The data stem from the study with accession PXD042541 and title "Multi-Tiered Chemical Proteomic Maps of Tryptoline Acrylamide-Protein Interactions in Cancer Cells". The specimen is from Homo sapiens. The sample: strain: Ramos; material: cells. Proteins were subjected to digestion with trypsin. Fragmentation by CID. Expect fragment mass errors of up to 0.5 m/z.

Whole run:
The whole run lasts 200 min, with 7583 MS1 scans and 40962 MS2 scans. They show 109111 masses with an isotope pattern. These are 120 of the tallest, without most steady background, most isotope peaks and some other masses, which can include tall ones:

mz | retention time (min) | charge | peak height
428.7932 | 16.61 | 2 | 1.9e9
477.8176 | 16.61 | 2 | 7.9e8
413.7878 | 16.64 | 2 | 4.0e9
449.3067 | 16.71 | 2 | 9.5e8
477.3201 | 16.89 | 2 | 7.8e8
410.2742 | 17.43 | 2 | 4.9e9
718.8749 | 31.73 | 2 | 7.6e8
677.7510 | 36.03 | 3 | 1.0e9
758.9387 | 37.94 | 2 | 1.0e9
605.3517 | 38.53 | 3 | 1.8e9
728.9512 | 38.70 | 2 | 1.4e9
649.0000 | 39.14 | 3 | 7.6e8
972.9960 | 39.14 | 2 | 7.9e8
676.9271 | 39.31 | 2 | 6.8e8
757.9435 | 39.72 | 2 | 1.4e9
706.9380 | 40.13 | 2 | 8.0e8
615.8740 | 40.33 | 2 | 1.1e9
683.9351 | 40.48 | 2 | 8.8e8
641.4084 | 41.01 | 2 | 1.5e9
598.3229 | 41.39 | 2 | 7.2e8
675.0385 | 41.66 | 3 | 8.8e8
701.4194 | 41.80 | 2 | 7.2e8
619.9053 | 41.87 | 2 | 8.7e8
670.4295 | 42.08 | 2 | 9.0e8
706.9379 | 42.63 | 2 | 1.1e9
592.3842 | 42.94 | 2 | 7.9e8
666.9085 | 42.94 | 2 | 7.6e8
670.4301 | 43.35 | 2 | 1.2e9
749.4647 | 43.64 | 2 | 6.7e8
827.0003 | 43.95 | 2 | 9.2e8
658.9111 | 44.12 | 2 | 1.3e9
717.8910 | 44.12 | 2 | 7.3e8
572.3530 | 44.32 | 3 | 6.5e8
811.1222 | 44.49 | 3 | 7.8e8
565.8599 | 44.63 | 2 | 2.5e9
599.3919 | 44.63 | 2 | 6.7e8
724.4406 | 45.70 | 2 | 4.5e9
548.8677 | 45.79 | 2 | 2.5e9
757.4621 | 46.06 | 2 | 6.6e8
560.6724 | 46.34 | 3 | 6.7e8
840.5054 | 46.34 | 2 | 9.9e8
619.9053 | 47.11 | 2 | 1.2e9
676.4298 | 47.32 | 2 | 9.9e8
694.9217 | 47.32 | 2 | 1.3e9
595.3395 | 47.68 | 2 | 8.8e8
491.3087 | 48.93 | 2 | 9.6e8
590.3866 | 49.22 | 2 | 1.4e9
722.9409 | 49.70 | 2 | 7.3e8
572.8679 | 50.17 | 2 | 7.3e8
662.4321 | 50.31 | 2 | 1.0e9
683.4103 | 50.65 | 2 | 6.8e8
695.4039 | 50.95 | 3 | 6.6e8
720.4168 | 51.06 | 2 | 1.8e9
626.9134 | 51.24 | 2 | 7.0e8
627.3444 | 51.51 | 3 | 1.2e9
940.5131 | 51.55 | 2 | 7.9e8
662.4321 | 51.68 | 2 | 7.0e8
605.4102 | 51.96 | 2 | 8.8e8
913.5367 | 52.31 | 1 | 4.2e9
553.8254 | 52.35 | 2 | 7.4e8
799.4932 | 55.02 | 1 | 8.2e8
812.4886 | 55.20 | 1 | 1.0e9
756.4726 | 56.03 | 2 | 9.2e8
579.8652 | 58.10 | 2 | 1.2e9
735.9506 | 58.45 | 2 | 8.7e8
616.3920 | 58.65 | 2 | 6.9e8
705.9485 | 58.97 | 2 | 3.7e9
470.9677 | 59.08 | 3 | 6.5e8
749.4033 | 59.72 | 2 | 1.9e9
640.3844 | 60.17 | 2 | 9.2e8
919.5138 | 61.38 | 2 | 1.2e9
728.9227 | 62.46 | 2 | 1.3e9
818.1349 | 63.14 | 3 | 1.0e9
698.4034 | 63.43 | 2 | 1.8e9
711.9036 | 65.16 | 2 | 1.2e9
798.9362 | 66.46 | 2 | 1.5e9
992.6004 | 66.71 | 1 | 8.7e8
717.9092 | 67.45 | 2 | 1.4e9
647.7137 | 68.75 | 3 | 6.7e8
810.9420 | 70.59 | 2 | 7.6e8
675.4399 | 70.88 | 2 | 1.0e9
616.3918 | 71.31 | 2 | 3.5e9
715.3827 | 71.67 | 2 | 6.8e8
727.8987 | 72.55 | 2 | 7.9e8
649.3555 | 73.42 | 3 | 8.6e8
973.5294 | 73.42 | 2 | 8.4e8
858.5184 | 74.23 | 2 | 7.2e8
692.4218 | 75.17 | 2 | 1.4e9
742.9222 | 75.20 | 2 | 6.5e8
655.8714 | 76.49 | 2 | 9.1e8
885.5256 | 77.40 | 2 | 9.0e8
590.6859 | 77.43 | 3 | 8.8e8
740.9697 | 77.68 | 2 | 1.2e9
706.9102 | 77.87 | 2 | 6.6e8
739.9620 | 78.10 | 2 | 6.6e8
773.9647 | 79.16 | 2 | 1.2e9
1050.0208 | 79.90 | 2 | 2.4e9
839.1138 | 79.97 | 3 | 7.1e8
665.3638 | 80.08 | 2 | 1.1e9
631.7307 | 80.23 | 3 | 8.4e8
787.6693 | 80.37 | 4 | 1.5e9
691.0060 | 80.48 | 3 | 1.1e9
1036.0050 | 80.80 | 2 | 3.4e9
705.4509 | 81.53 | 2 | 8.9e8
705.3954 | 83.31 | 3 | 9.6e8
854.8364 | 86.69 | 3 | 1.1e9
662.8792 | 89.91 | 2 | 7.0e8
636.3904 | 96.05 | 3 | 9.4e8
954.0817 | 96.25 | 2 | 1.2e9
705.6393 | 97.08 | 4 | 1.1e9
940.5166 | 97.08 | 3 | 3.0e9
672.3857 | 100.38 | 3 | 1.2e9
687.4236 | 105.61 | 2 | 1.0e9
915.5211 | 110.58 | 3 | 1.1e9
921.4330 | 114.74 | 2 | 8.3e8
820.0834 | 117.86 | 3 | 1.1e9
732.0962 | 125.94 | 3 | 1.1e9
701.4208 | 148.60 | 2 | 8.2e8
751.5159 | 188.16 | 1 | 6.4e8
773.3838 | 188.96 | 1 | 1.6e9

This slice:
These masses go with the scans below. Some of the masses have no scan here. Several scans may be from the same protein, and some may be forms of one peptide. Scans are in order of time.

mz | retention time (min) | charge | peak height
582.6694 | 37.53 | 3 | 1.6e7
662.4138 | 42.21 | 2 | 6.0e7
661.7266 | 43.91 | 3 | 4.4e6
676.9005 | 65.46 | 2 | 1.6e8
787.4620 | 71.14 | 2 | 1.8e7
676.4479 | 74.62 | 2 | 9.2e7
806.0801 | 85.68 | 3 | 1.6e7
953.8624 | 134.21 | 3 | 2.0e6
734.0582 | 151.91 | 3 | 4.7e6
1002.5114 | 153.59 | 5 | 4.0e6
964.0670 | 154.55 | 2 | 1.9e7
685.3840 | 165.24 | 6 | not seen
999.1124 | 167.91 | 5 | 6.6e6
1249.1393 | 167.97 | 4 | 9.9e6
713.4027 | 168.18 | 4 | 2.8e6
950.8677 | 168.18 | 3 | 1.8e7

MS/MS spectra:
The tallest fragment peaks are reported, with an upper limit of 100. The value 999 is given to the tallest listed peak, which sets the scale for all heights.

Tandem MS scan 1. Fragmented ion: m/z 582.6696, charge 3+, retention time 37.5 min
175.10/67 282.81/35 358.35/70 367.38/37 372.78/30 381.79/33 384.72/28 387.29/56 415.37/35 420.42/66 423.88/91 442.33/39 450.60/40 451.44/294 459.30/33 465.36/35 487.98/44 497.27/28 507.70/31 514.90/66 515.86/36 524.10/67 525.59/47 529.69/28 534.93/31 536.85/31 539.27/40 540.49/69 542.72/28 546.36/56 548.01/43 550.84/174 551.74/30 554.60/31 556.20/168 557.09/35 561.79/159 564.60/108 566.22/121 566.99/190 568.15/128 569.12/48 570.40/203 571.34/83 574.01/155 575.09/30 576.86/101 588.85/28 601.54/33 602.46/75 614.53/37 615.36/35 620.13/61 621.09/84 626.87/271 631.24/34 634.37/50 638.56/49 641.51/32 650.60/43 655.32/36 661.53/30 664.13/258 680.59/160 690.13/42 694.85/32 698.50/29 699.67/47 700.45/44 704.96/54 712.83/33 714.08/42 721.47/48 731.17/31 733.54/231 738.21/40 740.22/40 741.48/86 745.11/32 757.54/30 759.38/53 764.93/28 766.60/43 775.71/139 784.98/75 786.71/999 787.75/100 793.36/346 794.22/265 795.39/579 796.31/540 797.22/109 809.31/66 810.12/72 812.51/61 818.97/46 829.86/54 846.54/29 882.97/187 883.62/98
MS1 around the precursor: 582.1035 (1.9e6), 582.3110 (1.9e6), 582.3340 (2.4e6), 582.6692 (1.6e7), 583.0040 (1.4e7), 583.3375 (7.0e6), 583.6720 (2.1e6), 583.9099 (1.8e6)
Assignment: [+304.2071]-DVTILAATNRPDR
Assignment confidence: 99%
From: ATPase family gene 2 protein homolog A (AFG2A, Q8NB90)
Interpreted peaks: 175.10 -> y1, 387.29 -> y3, 664.13 -> y12^2+, 733.54 -> b4, 846.54 -> b5, 423.88 -> b5^2+, 680.59 -> b10^2+, 786.71 -> b12^2+, 576.86 -> parent-H2O^3+

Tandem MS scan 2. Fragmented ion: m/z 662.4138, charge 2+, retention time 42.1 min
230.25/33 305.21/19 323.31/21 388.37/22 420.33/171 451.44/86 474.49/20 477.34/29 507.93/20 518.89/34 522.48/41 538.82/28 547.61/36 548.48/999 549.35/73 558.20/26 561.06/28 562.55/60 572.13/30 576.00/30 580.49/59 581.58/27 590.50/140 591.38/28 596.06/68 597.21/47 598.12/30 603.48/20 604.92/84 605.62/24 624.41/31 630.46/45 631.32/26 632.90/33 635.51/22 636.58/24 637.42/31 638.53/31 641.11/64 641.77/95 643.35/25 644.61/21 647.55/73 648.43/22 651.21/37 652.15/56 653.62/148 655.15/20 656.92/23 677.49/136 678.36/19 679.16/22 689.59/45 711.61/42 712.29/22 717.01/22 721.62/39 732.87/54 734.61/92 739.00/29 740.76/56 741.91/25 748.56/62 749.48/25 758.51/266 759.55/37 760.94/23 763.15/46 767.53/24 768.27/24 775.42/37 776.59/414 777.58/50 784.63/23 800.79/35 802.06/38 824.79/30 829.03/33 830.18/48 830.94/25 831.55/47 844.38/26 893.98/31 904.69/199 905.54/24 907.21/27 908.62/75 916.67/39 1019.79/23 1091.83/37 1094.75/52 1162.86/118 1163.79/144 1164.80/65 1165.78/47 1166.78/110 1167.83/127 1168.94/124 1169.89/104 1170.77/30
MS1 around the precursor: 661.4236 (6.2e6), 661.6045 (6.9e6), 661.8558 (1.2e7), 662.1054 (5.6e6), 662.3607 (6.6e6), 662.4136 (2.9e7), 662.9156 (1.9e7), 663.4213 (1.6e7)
Assignment: [+304.2071]-DGLSVPK[+304.2071]
Assignment confidence: 98%
From: UPF0688 protein C1orf174 (C1orf174, Q8IYL3)
Interpreted peaks: 451.44 -> y1, 548.48 -> y2, 647.55 -> y3, 734.61 -> y4, 904.69 -> y6, 420.33 -> b1, 477.34 -> b2, 590.50 -> b3, 677.49 -> b4, 776.59 -> b5, 758.51 -> b5-H2O, 562.55 -> a3, 653.62 -> parent-H2O^2+, 549.35 -> y2 13C, 591.38 -> b3 13C, 648.43 -> y3 13C, 678.36 -> b4 13C, 759.55 -> b5-H2O 13C, 777.58 -> b5 13C, 905.54 -> y6 13C

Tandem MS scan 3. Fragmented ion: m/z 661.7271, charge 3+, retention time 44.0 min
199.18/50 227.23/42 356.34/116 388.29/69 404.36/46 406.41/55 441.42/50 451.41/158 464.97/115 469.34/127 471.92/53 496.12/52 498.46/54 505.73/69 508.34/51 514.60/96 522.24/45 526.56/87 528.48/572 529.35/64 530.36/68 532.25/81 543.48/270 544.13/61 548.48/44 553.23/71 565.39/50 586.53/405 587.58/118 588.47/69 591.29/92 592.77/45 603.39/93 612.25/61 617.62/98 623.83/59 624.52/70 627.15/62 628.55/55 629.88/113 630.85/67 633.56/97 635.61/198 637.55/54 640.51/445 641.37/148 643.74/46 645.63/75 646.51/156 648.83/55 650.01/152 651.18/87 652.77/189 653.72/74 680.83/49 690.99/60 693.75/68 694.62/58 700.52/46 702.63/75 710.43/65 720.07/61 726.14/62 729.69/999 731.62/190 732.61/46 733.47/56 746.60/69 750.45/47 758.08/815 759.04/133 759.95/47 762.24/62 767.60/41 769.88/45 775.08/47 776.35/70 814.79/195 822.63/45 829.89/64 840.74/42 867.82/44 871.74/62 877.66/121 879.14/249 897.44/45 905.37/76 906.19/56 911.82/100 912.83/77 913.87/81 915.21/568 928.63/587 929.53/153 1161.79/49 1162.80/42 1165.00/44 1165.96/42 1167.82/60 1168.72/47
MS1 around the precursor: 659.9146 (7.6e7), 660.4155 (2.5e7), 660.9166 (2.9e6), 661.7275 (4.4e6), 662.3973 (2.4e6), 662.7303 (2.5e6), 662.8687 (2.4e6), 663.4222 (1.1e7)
Assignment: LLELGPK[+304.2071]PEVAQQTR
Assignment confidence: 99%
From: Coatomer subunit alpha (COPA, P53621)
Interpreted peaks: 404.36 -> y3, 532.25 -> y4, 603.39 -> y5, 702.63 -> y6, 928.63 -> y8, 464.97 -> y8^2+, 729.69 -> y10^2+, 758.08 -> y11^2+, 814.79 -> y12^2+, 543.48 -> y12^3+, 879.14 -> y13^2+, 586.53 -> y13^3+, 227.23 -> b2, 356.34 -> b3, 469.34 -> b4, 526.56 -> b5, 528.48 -> b7^2+, 451.41 -> b4-H2O, 929.53 -> y8 13C

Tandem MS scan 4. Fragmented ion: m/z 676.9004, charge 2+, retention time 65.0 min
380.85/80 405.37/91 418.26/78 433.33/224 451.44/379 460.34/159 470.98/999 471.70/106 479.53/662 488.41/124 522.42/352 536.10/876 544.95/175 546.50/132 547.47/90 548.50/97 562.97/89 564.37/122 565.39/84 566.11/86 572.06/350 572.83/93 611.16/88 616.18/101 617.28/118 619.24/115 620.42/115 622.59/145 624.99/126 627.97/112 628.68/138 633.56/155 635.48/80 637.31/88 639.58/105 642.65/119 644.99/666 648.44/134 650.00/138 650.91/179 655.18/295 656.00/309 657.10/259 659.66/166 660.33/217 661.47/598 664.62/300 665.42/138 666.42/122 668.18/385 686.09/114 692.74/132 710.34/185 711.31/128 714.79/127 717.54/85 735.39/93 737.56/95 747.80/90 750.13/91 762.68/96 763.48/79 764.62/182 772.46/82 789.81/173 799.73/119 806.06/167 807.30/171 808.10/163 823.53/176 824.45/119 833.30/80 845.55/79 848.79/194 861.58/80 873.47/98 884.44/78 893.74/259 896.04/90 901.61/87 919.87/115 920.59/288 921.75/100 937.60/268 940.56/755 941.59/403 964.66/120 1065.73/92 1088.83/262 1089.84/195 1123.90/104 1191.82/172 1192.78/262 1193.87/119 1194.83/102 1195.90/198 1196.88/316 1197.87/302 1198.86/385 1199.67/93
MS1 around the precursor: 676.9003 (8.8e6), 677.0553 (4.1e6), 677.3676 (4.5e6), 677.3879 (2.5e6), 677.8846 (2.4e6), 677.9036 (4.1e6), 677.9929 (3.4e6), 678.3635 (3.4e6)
Assignment: [+304.2071]-QIFAEATLR
Assignment confidence: 90%
From: ATPase family gene 2 protein homolog A (AFG2A, Q8NB90)
Interpreted peaks: 460.34 -> y4, 660.33 -> y6, 807.30 -> y7, 920.59 -> y8, 433.33 -> b1, 546.50 -> b2, 764.62 -> b4, 964.66 -> b6, 1065.73 -> b7, 405.37 -> a1, 668.18 -> parent-H2O^2+, 921.75 -> y8 13C

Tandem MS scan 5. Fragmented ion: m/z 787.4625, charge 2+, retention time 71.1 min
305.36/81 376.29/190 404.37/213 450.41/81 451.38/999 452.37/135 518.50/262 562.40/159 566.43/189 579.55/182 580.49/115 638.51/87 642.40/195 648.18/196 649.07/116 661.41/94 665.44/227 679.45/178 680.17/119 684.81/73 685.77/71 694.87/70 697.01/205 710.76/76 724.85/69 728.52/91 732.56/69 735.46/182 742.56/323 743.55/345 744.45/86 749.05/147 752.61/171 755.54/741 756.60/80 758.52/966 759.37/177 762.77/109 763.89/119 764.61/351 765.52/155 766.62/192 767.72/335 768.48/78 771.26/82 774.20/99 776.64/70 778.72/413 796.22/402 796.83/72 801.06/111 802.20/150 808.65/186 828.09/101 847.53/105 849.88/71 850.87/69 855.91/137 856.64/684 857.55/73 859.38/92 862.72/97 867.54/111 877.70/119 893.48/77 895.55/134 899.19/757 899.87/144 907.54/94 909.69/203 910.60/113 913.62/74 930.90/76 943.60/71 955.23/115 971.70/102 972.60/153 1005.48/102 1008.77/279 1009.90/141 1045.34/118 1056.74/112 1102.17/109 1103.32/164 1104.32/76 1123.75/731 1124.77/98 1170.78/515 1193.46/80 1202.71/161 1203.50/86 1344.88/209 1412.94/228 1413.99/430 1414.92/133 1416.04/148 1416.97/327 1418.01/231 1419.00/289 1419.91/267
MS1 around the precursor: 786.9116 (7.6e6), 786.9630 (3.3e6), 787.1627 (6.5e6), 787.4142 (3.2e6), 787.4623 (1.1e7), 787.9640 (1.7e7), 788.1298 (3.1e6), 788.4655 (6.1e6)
Assignment: [+304.2071]-VNFTEIDK[+304.2071]
Assignment confidence: 99%
From: ATPase family gene 2 protein homolog A (AFG2A, Q8NB90)
Interpreted peaks: 451.38 -> y1, 566.43 -> y2, 679.45 -> y3, 808.65 -> y4, 909.69 -> y5, 1056.74 -> y6, 1170.78 -> y7, 404.37 -> b1, 518.50 -> b2, 665.44 -> b3, 766.62 -> b4, 895.55 -> b5, 1008.77 -> b6, 1123.75 -> b7, 877.70 -> b5-H2O, 778.72 -> parent-H2O^2+, 452.37 -> y1 13C, 910.60 -> y5 13C, 1009.90 -> b6 13C, 1124.77 -> b7 13C

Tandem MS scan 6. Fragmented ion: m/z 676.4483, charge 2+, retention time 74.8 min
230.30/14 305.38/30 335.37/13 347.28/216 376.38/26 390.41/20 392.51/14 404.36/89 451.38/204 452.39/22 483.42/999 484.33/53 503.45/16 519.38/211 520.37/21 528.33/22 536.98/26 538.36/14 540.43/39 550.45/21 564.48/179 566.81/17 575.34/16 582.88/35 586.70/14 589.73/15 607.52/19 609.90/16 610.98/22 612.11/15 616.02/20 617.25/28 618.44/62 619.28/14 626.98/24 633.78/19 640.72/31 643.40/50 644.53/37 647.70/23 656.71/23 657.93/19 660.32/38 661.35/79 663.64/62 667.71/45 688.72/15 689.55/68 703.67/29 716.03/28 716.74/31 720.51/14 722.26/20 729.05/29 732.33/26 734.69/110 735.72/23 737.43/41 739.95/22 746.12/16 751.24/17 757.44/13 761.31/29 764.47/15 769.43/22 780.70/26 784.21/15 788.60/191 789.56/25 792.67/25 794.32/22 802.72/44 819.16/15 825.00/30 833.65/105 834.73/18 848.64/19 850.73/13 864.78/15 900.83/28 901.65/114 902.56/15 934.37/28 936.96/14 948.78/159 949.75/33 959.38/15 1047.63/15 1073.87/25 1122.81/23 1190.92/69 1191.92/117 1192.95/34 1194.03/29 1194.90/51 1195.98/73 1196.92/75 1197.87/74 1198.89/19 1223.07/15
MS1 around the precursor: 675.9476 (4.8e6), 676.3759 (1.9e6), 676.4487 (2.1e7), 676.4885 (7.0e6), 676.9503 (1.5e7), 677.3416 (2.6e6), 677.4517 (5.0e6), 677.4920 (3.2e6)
Assignment: [+304.2071]-VDVAVLK[+304.2071]
Assignment confidence: 99%
From: Eukaryotic translation initiation factor 4 gamma 1 (EIF4G1, Q04637)
Interpreted peaks: 451.38 -> y1, 564.48 -> y2, 663.64 -> y3, 734.69 -> y4, 833.65 -> y5, 948.78 -> y6, 404.36 -> b1, 519.38 -> b2, 618.44 -> b3, 689.55 -> b4, 788.60 -> b5, 901.65 -> b6, 376.38 -> a1, 452.39 -> y1 13C, 520.37 -> b2 13C, 619.28 -> b3 13C, 735.72 -> y4 13C, 789.56 -> b5 13C, 834.73 -> y5 13C, 902.56 -> b6 13C, 949.75 -> y6 13C

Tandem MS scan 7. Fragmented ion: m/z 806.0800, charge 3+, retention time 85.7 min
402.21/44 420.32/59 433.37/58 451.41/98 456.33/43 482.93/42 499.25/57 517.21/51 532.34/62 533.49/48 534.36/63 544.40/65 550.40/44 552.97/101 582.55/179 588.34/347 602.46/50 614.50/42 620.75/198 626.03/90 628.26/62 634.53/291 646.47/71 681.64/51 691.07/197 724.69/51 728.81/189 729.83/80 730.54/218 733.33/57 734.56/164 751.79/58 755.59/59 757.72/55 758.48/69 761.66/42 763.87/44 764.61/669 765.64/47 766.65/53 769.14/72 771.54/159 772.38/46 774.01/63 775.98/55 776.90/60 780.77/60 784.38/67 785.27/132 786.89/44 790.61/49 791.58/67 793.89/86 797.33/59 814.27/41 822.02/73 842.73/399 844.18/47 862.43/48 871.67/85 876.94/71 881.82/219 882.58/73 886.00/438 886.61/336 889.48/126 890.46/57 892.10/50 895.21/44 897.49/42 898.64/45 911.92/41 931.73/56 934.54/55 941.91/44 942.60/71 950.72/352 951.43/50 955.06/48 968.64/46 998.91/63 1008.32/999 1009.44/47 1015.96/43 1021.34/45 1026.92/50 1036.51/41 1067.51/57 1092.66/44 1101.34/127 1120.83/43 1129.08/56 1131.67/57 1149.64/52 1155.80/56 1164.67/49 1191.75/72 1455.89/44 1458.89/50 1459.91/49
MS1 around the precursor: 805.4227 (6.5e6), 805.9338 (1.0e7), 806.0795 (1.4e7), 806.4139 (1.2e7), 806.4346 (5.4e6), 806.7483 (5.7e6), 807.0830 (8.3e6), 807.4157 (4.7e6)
Assignment: SGAWDESGVFIYTTSNHIK[+304.2071]
Assignment confidence: 99%
From: Coatomer subunit alpha (COPA, P53621)
Interpreted peaks: 451.41 -> y1, 552.97 -> y7^2+, 634.53 -> y8^2+, 691.07 -> y9^2+, 764.61 -> y10^2+, 842.73 -> y12^2+, 886.00 -> y13^2+, 950.72 -> y14^2+, 1008.32 -> y15^2+, 1101.34 -> y16^2+, 734.56 -> y16^3+, 402.21 -> b4, 517.21 -> b5, 733.33 -> b7, 889.48 -> b9, 1036.51 -> b10, 1149.64 -> b11, 890.46 -> b9 13C

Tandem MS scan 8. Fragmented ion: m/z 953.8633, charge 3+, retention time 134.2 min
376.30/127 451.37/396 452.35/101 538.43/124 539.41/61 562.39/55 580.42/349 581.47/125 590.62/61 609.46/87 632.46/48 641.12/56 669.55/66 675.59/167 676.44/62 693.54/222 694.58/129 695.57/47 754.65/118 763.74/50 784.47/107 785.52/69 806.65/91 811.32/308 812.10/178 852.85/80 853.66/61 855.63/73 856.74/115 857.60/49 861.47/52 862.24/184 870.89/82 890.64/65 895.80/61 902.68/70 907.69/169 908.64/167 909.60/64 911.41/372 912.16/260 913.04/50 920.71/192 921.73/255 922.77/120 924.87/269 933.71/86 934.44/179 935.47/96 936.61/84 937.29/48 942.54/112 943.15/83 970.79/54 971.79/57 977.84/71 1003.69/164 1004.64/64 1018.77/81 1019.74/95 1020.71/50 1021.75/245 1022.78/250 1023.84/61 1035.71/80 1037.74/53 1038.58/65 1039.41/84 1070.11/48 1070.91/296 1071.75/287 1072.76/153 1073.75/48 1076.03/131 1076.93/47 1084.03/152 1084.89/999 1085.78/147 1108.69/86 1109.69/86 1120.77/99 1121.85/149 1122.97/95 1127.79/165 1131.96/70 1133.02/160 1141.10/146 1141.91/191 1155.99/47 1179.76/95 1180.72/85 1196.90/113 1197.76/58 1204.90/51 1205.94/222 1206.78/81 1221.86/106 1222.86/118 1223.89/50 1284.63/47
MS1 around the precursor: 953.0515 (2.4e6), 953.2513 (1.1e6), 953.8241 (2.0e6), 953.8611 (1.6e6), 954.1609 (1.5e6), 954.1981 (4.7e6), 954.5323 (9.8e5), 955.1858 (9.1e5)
Assignment: [+304.2071]-APSAGSDFAATSGTLTVTNLLEK[+304.2071]
Assignment confidence: 99%
From: ATPase family gene 2 protein homolog A (AFG2A, Q8NB90)
Interpreted peaks: 451.37 -> y1, 580.42 -> y2, 693.54 -> y3, 806.65 -> y4, 920.71 -> y5, 1021.75 -> y6, 1120.77 -> y7, 1221.86 -> y8, 376.30 -> b1, 890.64 -> b7, 1037.74 -> b8, 1108.69 -> b9, 1179.76 -> b10, 562.39 -> y2-H2O, 902.68 -> y5-H2O, 1003.69 -> y6-H2O, 754.65 -> b14-H2O^2+, 811.32 -> b15-H2O^2+, 1018.77 -> b19-H2O^2+, 675.59 -> b12-H2O^2+ or y3-H2O, 452.35 -> y1 13C, 581.47 -> y2 13C, 694.58 -> y3 13C, 1180.72 -> b10 13C

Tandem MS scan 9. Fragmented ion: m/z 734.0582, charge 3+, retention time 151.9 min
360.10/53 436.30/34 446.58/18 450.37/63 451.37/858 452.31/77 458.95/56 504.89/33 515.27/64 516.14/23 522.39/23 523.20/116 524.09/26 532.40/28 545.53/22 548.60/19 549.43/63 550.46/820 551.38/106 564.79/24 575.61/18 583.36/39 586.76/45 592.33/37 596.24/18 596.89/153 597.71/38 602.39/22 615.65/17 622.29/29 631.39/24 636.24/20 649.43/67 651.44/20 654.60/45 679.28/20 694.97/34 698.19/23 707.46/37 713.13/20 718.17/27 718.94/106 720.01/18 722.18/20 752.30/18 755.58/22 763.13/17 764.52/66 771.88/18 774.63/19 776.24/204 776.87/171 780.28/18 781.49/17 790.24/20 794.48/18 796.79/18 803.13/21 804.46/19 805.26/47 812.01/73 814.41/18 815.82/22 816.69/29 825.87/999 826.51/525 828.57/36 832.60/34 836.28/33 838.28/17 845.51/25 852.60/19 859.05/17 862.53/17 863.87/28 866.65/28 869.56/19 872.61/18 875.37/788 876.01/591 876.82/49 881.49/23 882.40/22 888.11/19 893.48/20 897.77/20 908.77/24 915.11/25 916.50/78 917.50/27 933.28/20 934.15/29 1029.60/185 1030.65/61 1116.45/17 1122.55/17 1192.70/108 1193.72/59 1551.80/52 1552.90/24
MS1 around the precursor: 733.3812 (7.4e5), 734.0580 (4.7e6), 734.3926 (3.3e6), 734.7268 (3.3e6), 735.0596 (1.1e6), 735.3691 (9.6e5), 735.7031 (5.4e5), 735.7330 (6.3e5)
Assignment: [+304.2071]-MFFDALYDEDVVK[+304.2071]
Assignment confidence: 99%
From: Eukaryotic translation initiation factor 4 gamma 1 (EIF4G1, Q04637)
Interpreted peaks: 451.37 -> y1, 550.46 -> y2, 649.43 -> y3, 764.52 -> y4, 504.89 -> y6^2+, 436.30 -> b1, 583.36 -> b2, 845.51 -> b4, 916.50 -> b5, 1029.60 -> b6, 1192.70 -> b7, 596.89 -> b7^2+, 718.94 -> b9^2+, 1551.80 -> b10, 776.24 -> b10^2+, 825.87 -> b11^2+, 875.37 -> b12^2+, 532.40 -> y2-H2O, 452.31 -> y1 13C, 551.38 -> y2 13C, 917.50 -> b5 13C, 1030.65 -> b6 13C, 1193.72 -> b7 13C, 1552.90 -> b10 13C

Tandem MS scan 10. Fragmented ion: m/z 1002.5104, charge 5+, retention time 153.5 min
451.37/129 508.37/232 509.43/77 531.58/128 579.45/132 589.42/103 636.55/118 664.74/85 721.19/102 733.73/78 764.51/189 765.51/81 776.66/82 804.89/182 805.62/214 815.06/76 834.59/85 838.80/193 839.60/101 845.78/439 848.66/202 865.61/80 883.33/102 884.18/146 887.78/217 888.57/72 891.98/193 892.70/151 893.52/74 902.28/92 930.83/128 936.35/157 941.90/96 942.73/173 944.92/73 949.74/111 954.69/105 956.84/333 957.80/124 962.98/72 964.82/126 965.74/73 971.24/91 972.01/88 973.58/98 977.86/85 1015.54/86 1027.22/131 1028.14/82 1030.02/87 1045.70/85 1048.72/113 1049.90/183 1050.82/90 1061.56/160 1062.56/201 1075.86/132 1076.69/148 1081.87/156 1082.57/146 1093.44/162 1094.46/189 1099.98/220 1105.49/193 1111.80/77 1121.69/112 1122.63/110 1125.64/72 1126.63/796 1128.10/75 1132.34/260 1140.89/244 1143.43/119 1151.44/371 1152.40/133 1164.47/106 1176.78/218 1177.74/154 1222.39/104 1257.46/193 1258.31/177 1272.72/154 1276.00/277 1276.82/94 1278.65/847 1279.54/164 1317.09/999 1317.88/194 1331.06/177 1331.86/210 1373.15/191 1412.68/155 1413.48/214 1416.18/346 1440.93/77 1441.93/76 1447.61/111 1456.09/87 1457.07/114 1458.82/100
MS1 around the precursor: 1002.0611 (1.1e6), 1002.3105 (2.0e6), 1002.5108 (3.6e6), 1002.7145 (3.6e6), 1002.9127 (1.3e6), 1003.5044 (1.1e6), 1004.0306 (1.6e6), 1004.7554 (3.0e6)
Assignment: [+304.2071]-M[+15.9949]FFDALYDEDVVK[+304.2071]EDAFYSWESSK[+304.2071]DPAEQQGK[+304.2071] picked at isotope +1
Assignment confidence: 90%
Next best: [+304.2071]-M[+15.9949]FFDALYDEDVVK[+304.2071]EDAFYSWESSK[+304.2071]DPAEQ[+0.9840]QGK[+304.2071], 5%
From: Eukaryotic translation initiation factor 4 gamma 1 (EIF4G1, Q04637)
Interpreted peaks for the leading candidate: 451.37 -> y1, 508.37 -> y2, 636.55 -> y3, 764.51 -> y4, 1061.56 -> y7, 1176.78 -> y8, 956.84 -> y12^2+, 1257.46 -> b16^2+, 509.43 -> y2 13C, 765.51 -> y4 13C, 1177.74 -> y8 13C

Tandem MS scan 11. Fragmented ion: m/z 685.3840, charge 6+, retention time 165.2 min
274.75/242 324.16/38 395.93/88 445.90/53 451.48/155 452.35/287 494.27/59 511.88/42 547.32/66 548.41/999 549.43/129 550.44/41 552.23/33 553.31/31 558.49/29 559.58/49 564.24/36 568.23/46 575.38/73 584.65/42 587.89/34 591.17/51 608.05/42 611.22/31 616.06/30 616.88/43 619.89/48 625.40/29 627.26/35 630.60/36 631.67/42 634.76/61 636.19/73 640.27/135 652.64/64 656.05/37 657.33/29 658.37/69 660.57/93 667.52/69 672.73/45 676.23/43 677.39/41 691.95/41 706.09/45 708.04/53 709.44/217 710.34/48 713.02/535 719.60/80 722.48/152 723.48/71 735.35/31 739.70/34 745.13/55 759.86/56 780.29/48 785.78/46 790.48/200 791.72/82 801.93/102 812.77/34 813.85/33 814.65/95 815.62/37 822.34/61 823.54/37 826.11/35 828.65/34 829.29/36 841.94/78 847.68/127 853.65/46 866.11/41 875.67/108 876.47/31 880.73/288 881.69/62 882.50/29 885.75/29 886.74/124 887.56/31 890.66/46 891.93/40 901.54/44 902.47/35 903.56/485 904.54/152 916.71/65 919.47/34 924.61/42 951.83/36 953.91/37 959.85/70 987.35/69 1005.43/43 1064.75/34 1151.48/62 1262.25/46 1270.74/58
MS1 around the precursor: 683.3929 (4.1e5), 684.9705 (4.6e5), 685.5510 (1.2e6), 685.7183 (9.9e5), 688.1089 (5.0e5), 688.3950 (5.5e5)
Assignment: [+304.2071]-GGEELLPPESTPIPANLSQNLEAAAATQVAVSVPK[+304.2071]
Assignment confidence: 90%
From: Eukaryotic translation initiation factor 4 gamma 1 (EIF4G1, Q04637)
Interpreted peaks: 451.48 -> y1, 548.41 -> y2, 790.48 -> b5, 395.93 -> b5^2+, 903.56 -> b6, 452.35 -> b6^2+, 274.75 -> y2^2+ or b3^2+, 549.43 -> y2 13C

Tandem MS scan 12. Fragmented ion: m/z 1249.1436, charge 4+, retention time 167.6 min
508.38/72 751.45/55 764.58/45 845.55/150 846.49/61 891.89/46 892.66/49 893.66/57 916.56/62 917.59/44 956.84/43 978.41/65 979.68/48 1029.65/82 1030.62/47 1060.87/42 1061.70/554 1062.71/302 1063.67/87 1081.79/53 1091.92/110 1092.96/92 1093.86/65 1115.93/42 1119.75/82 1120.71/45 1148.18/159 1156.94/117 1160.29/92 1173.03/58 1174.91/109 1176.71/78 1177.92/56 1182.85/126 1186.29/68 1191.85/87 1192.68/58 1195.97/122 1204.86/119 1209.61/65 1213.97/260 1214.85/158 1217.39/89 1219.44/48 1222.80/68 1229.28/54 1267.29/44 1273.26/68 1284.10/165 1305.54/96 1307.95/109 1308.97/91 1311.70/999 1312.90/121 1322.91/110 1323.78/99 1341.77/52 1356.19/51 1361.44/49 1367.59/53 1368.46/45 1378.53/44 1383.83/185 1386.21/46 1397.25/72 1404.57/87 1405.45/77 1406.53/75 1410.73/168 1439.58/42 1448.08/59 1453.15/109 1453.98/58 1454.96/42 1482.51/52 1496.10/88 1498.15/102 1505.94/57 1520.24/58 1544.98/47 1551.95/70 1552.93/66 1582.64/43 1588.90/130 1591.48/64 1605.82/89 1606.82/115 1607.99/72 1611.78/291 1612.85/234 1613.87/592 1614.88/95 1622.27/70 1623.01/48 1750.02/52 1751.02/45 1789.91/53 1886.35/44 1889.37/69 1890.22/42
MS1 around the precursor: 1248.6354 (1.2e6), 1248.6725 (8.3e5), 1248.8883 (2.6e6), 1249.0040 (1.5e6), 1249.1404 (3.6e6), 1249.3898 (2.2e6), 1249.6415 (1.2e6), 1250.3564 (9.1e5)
Assignment: [+304.2071]-MFFDALYDEDVVK[+304.2071]EDAFYSWESSK[+304.2071]DPAEQQGK[+304.2071] picked at isotope +2
Assignment confidence: 99%
From: Eukaryotic translation initiation factor 4 gamma 1 (EIF4G1, Q04637)
Interpreted peaks: 508.38 -> y2, 764.58 -> y4, 893.66 -> y5, 1061.70 -> y7, 1176.71 -> y8, 1174.91 -> y15^2+, 1284.10 -> y17^2+, 845.55 -> b4, 916.56 -> b5, 1029.65 -> b6, 1307.95 -> b8, 1551.95 -> b10, 1750.02 -> b12, 1091.92 -> b13^2+, 1213.97 -> b15^2+, 1322.91 -> b17^2+, 1404.57 -> b18^2+, 1448.08 -> b19^2+, 1453.15 -> b29^3+, 846.49 -> b4 13C, 917.59 -> b5 13C, 1030.62 -> b6 13C, 1062.71 -> y7 13C, 1308.97 -> b8 13C, 1552.93 -> b10 13C, 1751.02 -> b12 13C

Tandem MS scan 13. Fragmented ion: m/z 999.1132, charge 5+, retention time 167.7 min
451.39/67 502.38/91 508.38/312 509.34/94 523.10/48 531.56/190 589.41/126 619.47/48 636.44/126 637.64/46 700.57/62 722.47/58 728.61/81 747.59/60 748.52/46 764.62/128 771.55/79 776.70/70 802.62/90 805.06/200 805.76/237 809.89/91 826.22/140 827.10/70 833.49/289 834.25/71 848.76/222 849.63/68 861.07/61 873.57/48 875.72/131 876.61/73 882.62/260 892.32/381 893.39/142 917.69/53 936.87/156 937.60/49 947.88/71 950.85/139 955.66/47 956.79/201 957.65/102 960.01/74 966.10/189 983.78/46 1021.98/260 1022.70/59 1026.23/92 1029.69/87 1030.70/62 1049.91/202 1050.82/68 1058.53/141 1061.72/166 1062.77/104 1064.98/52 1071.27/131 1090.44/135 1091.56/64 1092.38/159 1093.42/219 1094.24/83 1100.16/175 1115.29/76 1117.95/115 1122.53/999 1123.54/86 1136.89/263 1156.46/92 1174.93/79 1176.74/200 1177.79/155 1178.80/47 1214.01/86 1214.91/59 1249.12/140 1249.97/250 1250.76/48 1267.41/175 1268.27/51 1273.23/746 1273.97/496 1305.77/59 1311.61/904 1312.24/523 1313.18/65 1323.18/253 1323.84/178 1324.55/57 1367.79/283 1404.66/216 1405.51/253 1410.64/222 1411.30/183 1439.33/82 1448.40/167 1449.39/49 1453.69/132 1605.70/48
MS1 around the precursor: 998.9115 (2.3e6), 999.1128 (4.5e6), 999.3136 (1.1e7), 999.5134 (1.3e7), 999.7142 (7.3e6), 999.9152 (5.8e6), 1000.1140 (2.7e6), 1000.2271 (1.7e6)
Assignment: [+304.2071]-MFFDALYDEDVVK[+304.2071]EDAFYSWESSK[+304.2071]DPAEQQGK[+304.2071]
Assignment confidence: 99%
From: Eukaryotic translation initiation factor 4 gamma 1 (EIF4G1, Q04637)
Interpreted peaks: 451.39 -> y1, 508.38 -> y2, 636.44 -> y3, 764.62 -> y4, 1061.72 -> y7, 531.56 -> y7^2+, 1176.74 -> y8, 805.06 -> y9^2+, 848.76 -> y10^2+, 892.32 -> y11^2+, 956.79 -> y12^2+, 1029.69 -> b6, 1249.12 -> b16^2+, 619.47 -> y3-NH3, 509.34 -> y2 13C, 1030.70 -> b6 13C, 1062.77 -> y7 13C, 1177.79 -> y8 13C

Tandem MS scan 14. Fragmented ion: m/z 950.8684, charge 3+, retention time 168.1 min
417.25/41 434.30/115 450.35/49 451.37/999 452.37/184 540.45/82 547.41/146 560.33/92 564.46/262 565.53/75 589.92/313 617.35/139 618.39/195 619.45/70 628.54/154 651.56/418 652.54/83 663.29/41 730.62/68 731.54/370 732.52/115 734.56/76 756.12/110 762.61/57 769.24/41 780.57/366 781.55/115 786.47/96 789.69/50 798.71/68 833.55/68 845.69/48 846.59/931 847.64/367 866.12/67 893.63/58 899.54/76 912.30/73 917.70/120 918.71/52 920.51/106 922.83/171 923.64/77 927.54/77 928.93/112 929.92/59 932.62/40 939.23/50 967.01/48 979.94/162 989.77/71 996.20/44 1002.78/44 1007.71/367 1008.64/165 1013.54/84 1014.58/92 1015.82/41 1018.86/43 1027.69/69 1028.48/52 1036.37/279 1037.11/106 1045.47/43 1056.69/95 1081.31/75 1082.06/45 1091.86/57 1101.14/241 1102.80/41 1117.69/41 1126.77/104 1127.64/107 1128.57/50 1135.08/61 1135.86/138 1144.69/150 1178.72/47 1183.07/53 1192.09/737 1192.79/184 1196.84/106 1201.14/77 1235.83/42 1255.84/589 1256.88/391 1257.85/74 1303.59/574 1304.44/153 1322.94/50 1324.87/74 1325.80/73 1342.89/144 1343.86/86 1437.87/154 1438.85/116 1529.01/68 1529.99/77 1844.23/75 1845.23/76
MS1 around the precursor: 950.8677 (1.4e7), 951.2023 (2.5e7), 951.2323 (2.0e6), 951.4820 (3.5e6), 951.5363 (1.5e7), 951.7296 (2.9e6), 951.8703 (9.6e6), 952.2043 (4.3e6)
Assignment: [+304.2071]-EIAIDVPNVSWSDIGGLESIK[+304.2071]
Assignment confidence: 99%
From: ATPase family gene 2 protein homolog A (AFG2A, Q8NB90)
Interpreted peaks: 451.37 -> y1, 564.46 -> y2, 651.56 -> y3, 780.57 -> y4, 893.63 -> y5, 1007.71 -> y7, 1235.83 -> y9, 1322.94 -> y10, 798.71 -> y12^2+, 434.30 -> b1, 547.41 -> b2, 618.39 -> b3, 731.54 -> b4, 846.59 -> b5, 1255.84 -> b9, 628.54 -> b9^2+, 1342.89 -> b10, 1529.01 -> b11, 866.12 -> b13^2+, 922.83 -> b14^2+, 979.94 -> b16^2+, 1036.37 -> b17^2+, 762.61 -> y4-H2O, 932.62 -> y6-H2O, 989.77 -> y7-H2O, 1102.80 -> y8-H2O, 927.54 -> b6-H2O, 1324.87 -> b10-H2O, 756.12 -> b11-H2O^2+, 917.70 -> a6, 452.37 -> y1 13C, 565.53 -> y2 13C, 619.45 -> b3 13C, 652.54 -> y3 13C, 732.52 -> b4 13C, 781.55 -> y4 13C, 847.64 -> b5 13C, 1008.64 -> y7 13C, 1256.88 -> b9 13C, 1343.86 -> b10 13C, 1529.99 -> b11 13C

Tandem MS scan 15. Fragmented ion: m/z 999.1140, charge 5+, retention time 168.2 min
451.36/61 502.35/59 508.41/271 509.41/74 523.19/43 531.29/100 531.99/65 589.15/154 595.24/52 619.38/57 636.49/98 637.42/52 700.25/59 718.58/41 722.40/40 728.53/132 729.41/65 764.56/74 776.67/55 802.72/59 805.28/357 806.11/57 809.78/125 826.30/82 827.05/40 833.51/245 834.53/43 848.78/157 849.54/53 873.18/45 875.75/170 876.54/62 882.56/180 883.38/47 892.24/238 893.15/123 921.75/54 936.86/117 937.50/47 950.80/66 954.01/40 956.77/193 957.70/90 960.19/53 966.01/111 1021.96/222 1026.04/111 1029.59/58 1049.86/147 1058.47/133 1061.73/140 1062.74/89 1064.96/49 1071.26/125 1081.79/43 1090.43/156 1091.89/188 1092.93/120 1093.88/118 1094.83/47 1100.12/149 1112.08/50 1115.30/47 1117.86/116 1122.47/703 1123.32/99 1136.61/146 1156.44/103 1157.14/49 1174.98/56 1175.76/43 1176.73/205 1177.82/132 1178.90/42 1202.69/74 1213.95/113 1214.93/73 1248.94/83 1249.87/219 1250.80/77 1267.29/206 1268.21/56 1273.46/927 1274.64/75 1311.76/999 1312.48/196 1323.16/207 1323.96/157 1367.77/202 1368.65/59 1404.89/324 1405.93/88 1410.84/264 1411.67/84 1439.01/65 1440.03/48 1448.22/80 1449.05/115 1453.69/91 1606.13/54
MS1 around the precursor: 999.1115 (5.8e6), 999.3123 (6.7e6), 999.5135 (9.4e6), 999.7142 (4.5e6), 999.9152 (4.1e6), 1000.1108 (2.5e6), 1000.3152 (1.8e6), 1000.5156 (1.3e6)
Same precursor as scan 13 and at about the same time. Recurring here: that scan's y3, y4, y7, y7^2+, y8, y9^2+, y11^2+ and y12^2+.
Assignment: [+304.2071]-MFFDALYDEDVVK[+304.2071]EDAFYSWESSK[+304.2071]DPAEQQGK[+304.2071]
Assignment confidence: 99%
From: Eukaryotic translation initiation factor 4 gamma 1 (EIF4G1, Q04637)
Interpreted peaks: 451.36 -> y1, 508.41 -> y2, 636.49 -> y3, 764.56 -> y4, 1061.73 -> y7, 531.29 -> y7^2+, 1176.73 -> y8, 805.28 -> y9^2+, 892.24 -> y11^2+, 956.77 -> y12^2+, 1029.59 -> b6, 1091.89 -> b13^2+, 1156.44 -> b14^2+, 1213.95 -> b15^2+, 1323.16 -> b17^2+, 619.38 -> y3-NH3, 509.41 -> y2 13C, 637.42 -> y3 13C, 1062.74 -> y7 13C, 1177.82 -> y8 13C

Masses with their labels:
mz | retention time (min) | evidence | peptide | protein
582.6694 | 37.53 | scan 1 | [+304.2071]-DVTILAATNRPDR | AFG2A
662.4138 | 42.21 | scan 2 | [+304.2071]-DGLSVPK[+304.2071] | C1orf174
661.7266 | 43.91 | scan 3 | LLELGPK[+304.2071]PEVAQQTR | COPA
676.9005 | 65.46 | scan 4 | [+304.2071]-QIFAEATLR | AFG2A
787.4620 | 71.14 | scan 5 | [+304.2071]-VNFTEIDK[+304.2071] | AFG2A
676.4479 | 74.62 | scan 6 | [+304.2071]-VDVAVLK[+304.2071] | EIF4G1
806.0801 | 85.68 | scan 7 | SGAWDESGVFIYTTSNHIK[+304.2071] | COPA
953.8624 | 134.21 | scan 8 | [+304.2071]-APSAGSDFAATSGTLTVTNLLEK[+304.2071] | AFG2A
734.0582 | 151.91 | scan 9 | [+304.2071]-MFFDALYDEDVVK[+304.2071] | EIF4G1
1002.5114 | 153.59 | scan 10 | [+304.2071]-M[+15.9949]FFDALYDEDVVK[+304.2071]EDAFYSWESSK[+304.2071]DPAEQQGK[+304.2071] picked at isotope +1 | EIF4G1
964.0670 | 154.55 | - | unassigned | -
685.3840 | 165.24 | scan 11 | [+304.2071]-GGEELLPPESTPIPANLSQNLEAAAATQVAVSVPK[+304.2071] | EIF4G1
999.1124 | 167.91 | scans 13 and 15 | [+304.2071]-MFFDALYDEDVVK[+304.2071]EDAFYSWESSK[+304.2071]DPAEQQGK[+304.2071] | EIF4G1
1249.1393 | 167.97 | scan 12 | [+304.2071]-MFFDALYDEDVVK[+304.2071]EDAFYSWESSK[+304.2071]DPAEQQGK[+304.2071] picked at isotope +2 | EIF4G1
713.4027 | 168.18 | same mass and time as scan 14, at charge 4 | [+304.2071]-EIAIDVPNVSWSDIGGLESIK[+304.2071] | AFG2A
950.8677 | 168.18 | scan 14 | [+304.2071]-EIAIDVPNVSWSDIGGLESIK[+304.2071] | AFG2A

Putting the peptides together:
- Scans 1, 4, 5, 8 and 14: 5 peptides of ATPase family gene 2 protein homolog A (AFG2A, Q8NB90). These scans cover residues 32-54, 332-339, 437-445, 616-636 and 765-777 of its 893 residues.
- Scans 3 and 7: 2 peptides of Coatomer subunit alpha (COPA, P53621). These scans cover residues 532-550 and 1128-1142 of its 1224 residues.
- Scans 6, 9, 10, 11, 12, 13 and 15: 4 peptides of Eukaryotic translation initiation factor 4 gamma 1 (EIF4G1, Q04637). These scans cover residues 479-513, 1499-1505 and 1544-1575 of its 1599 residues.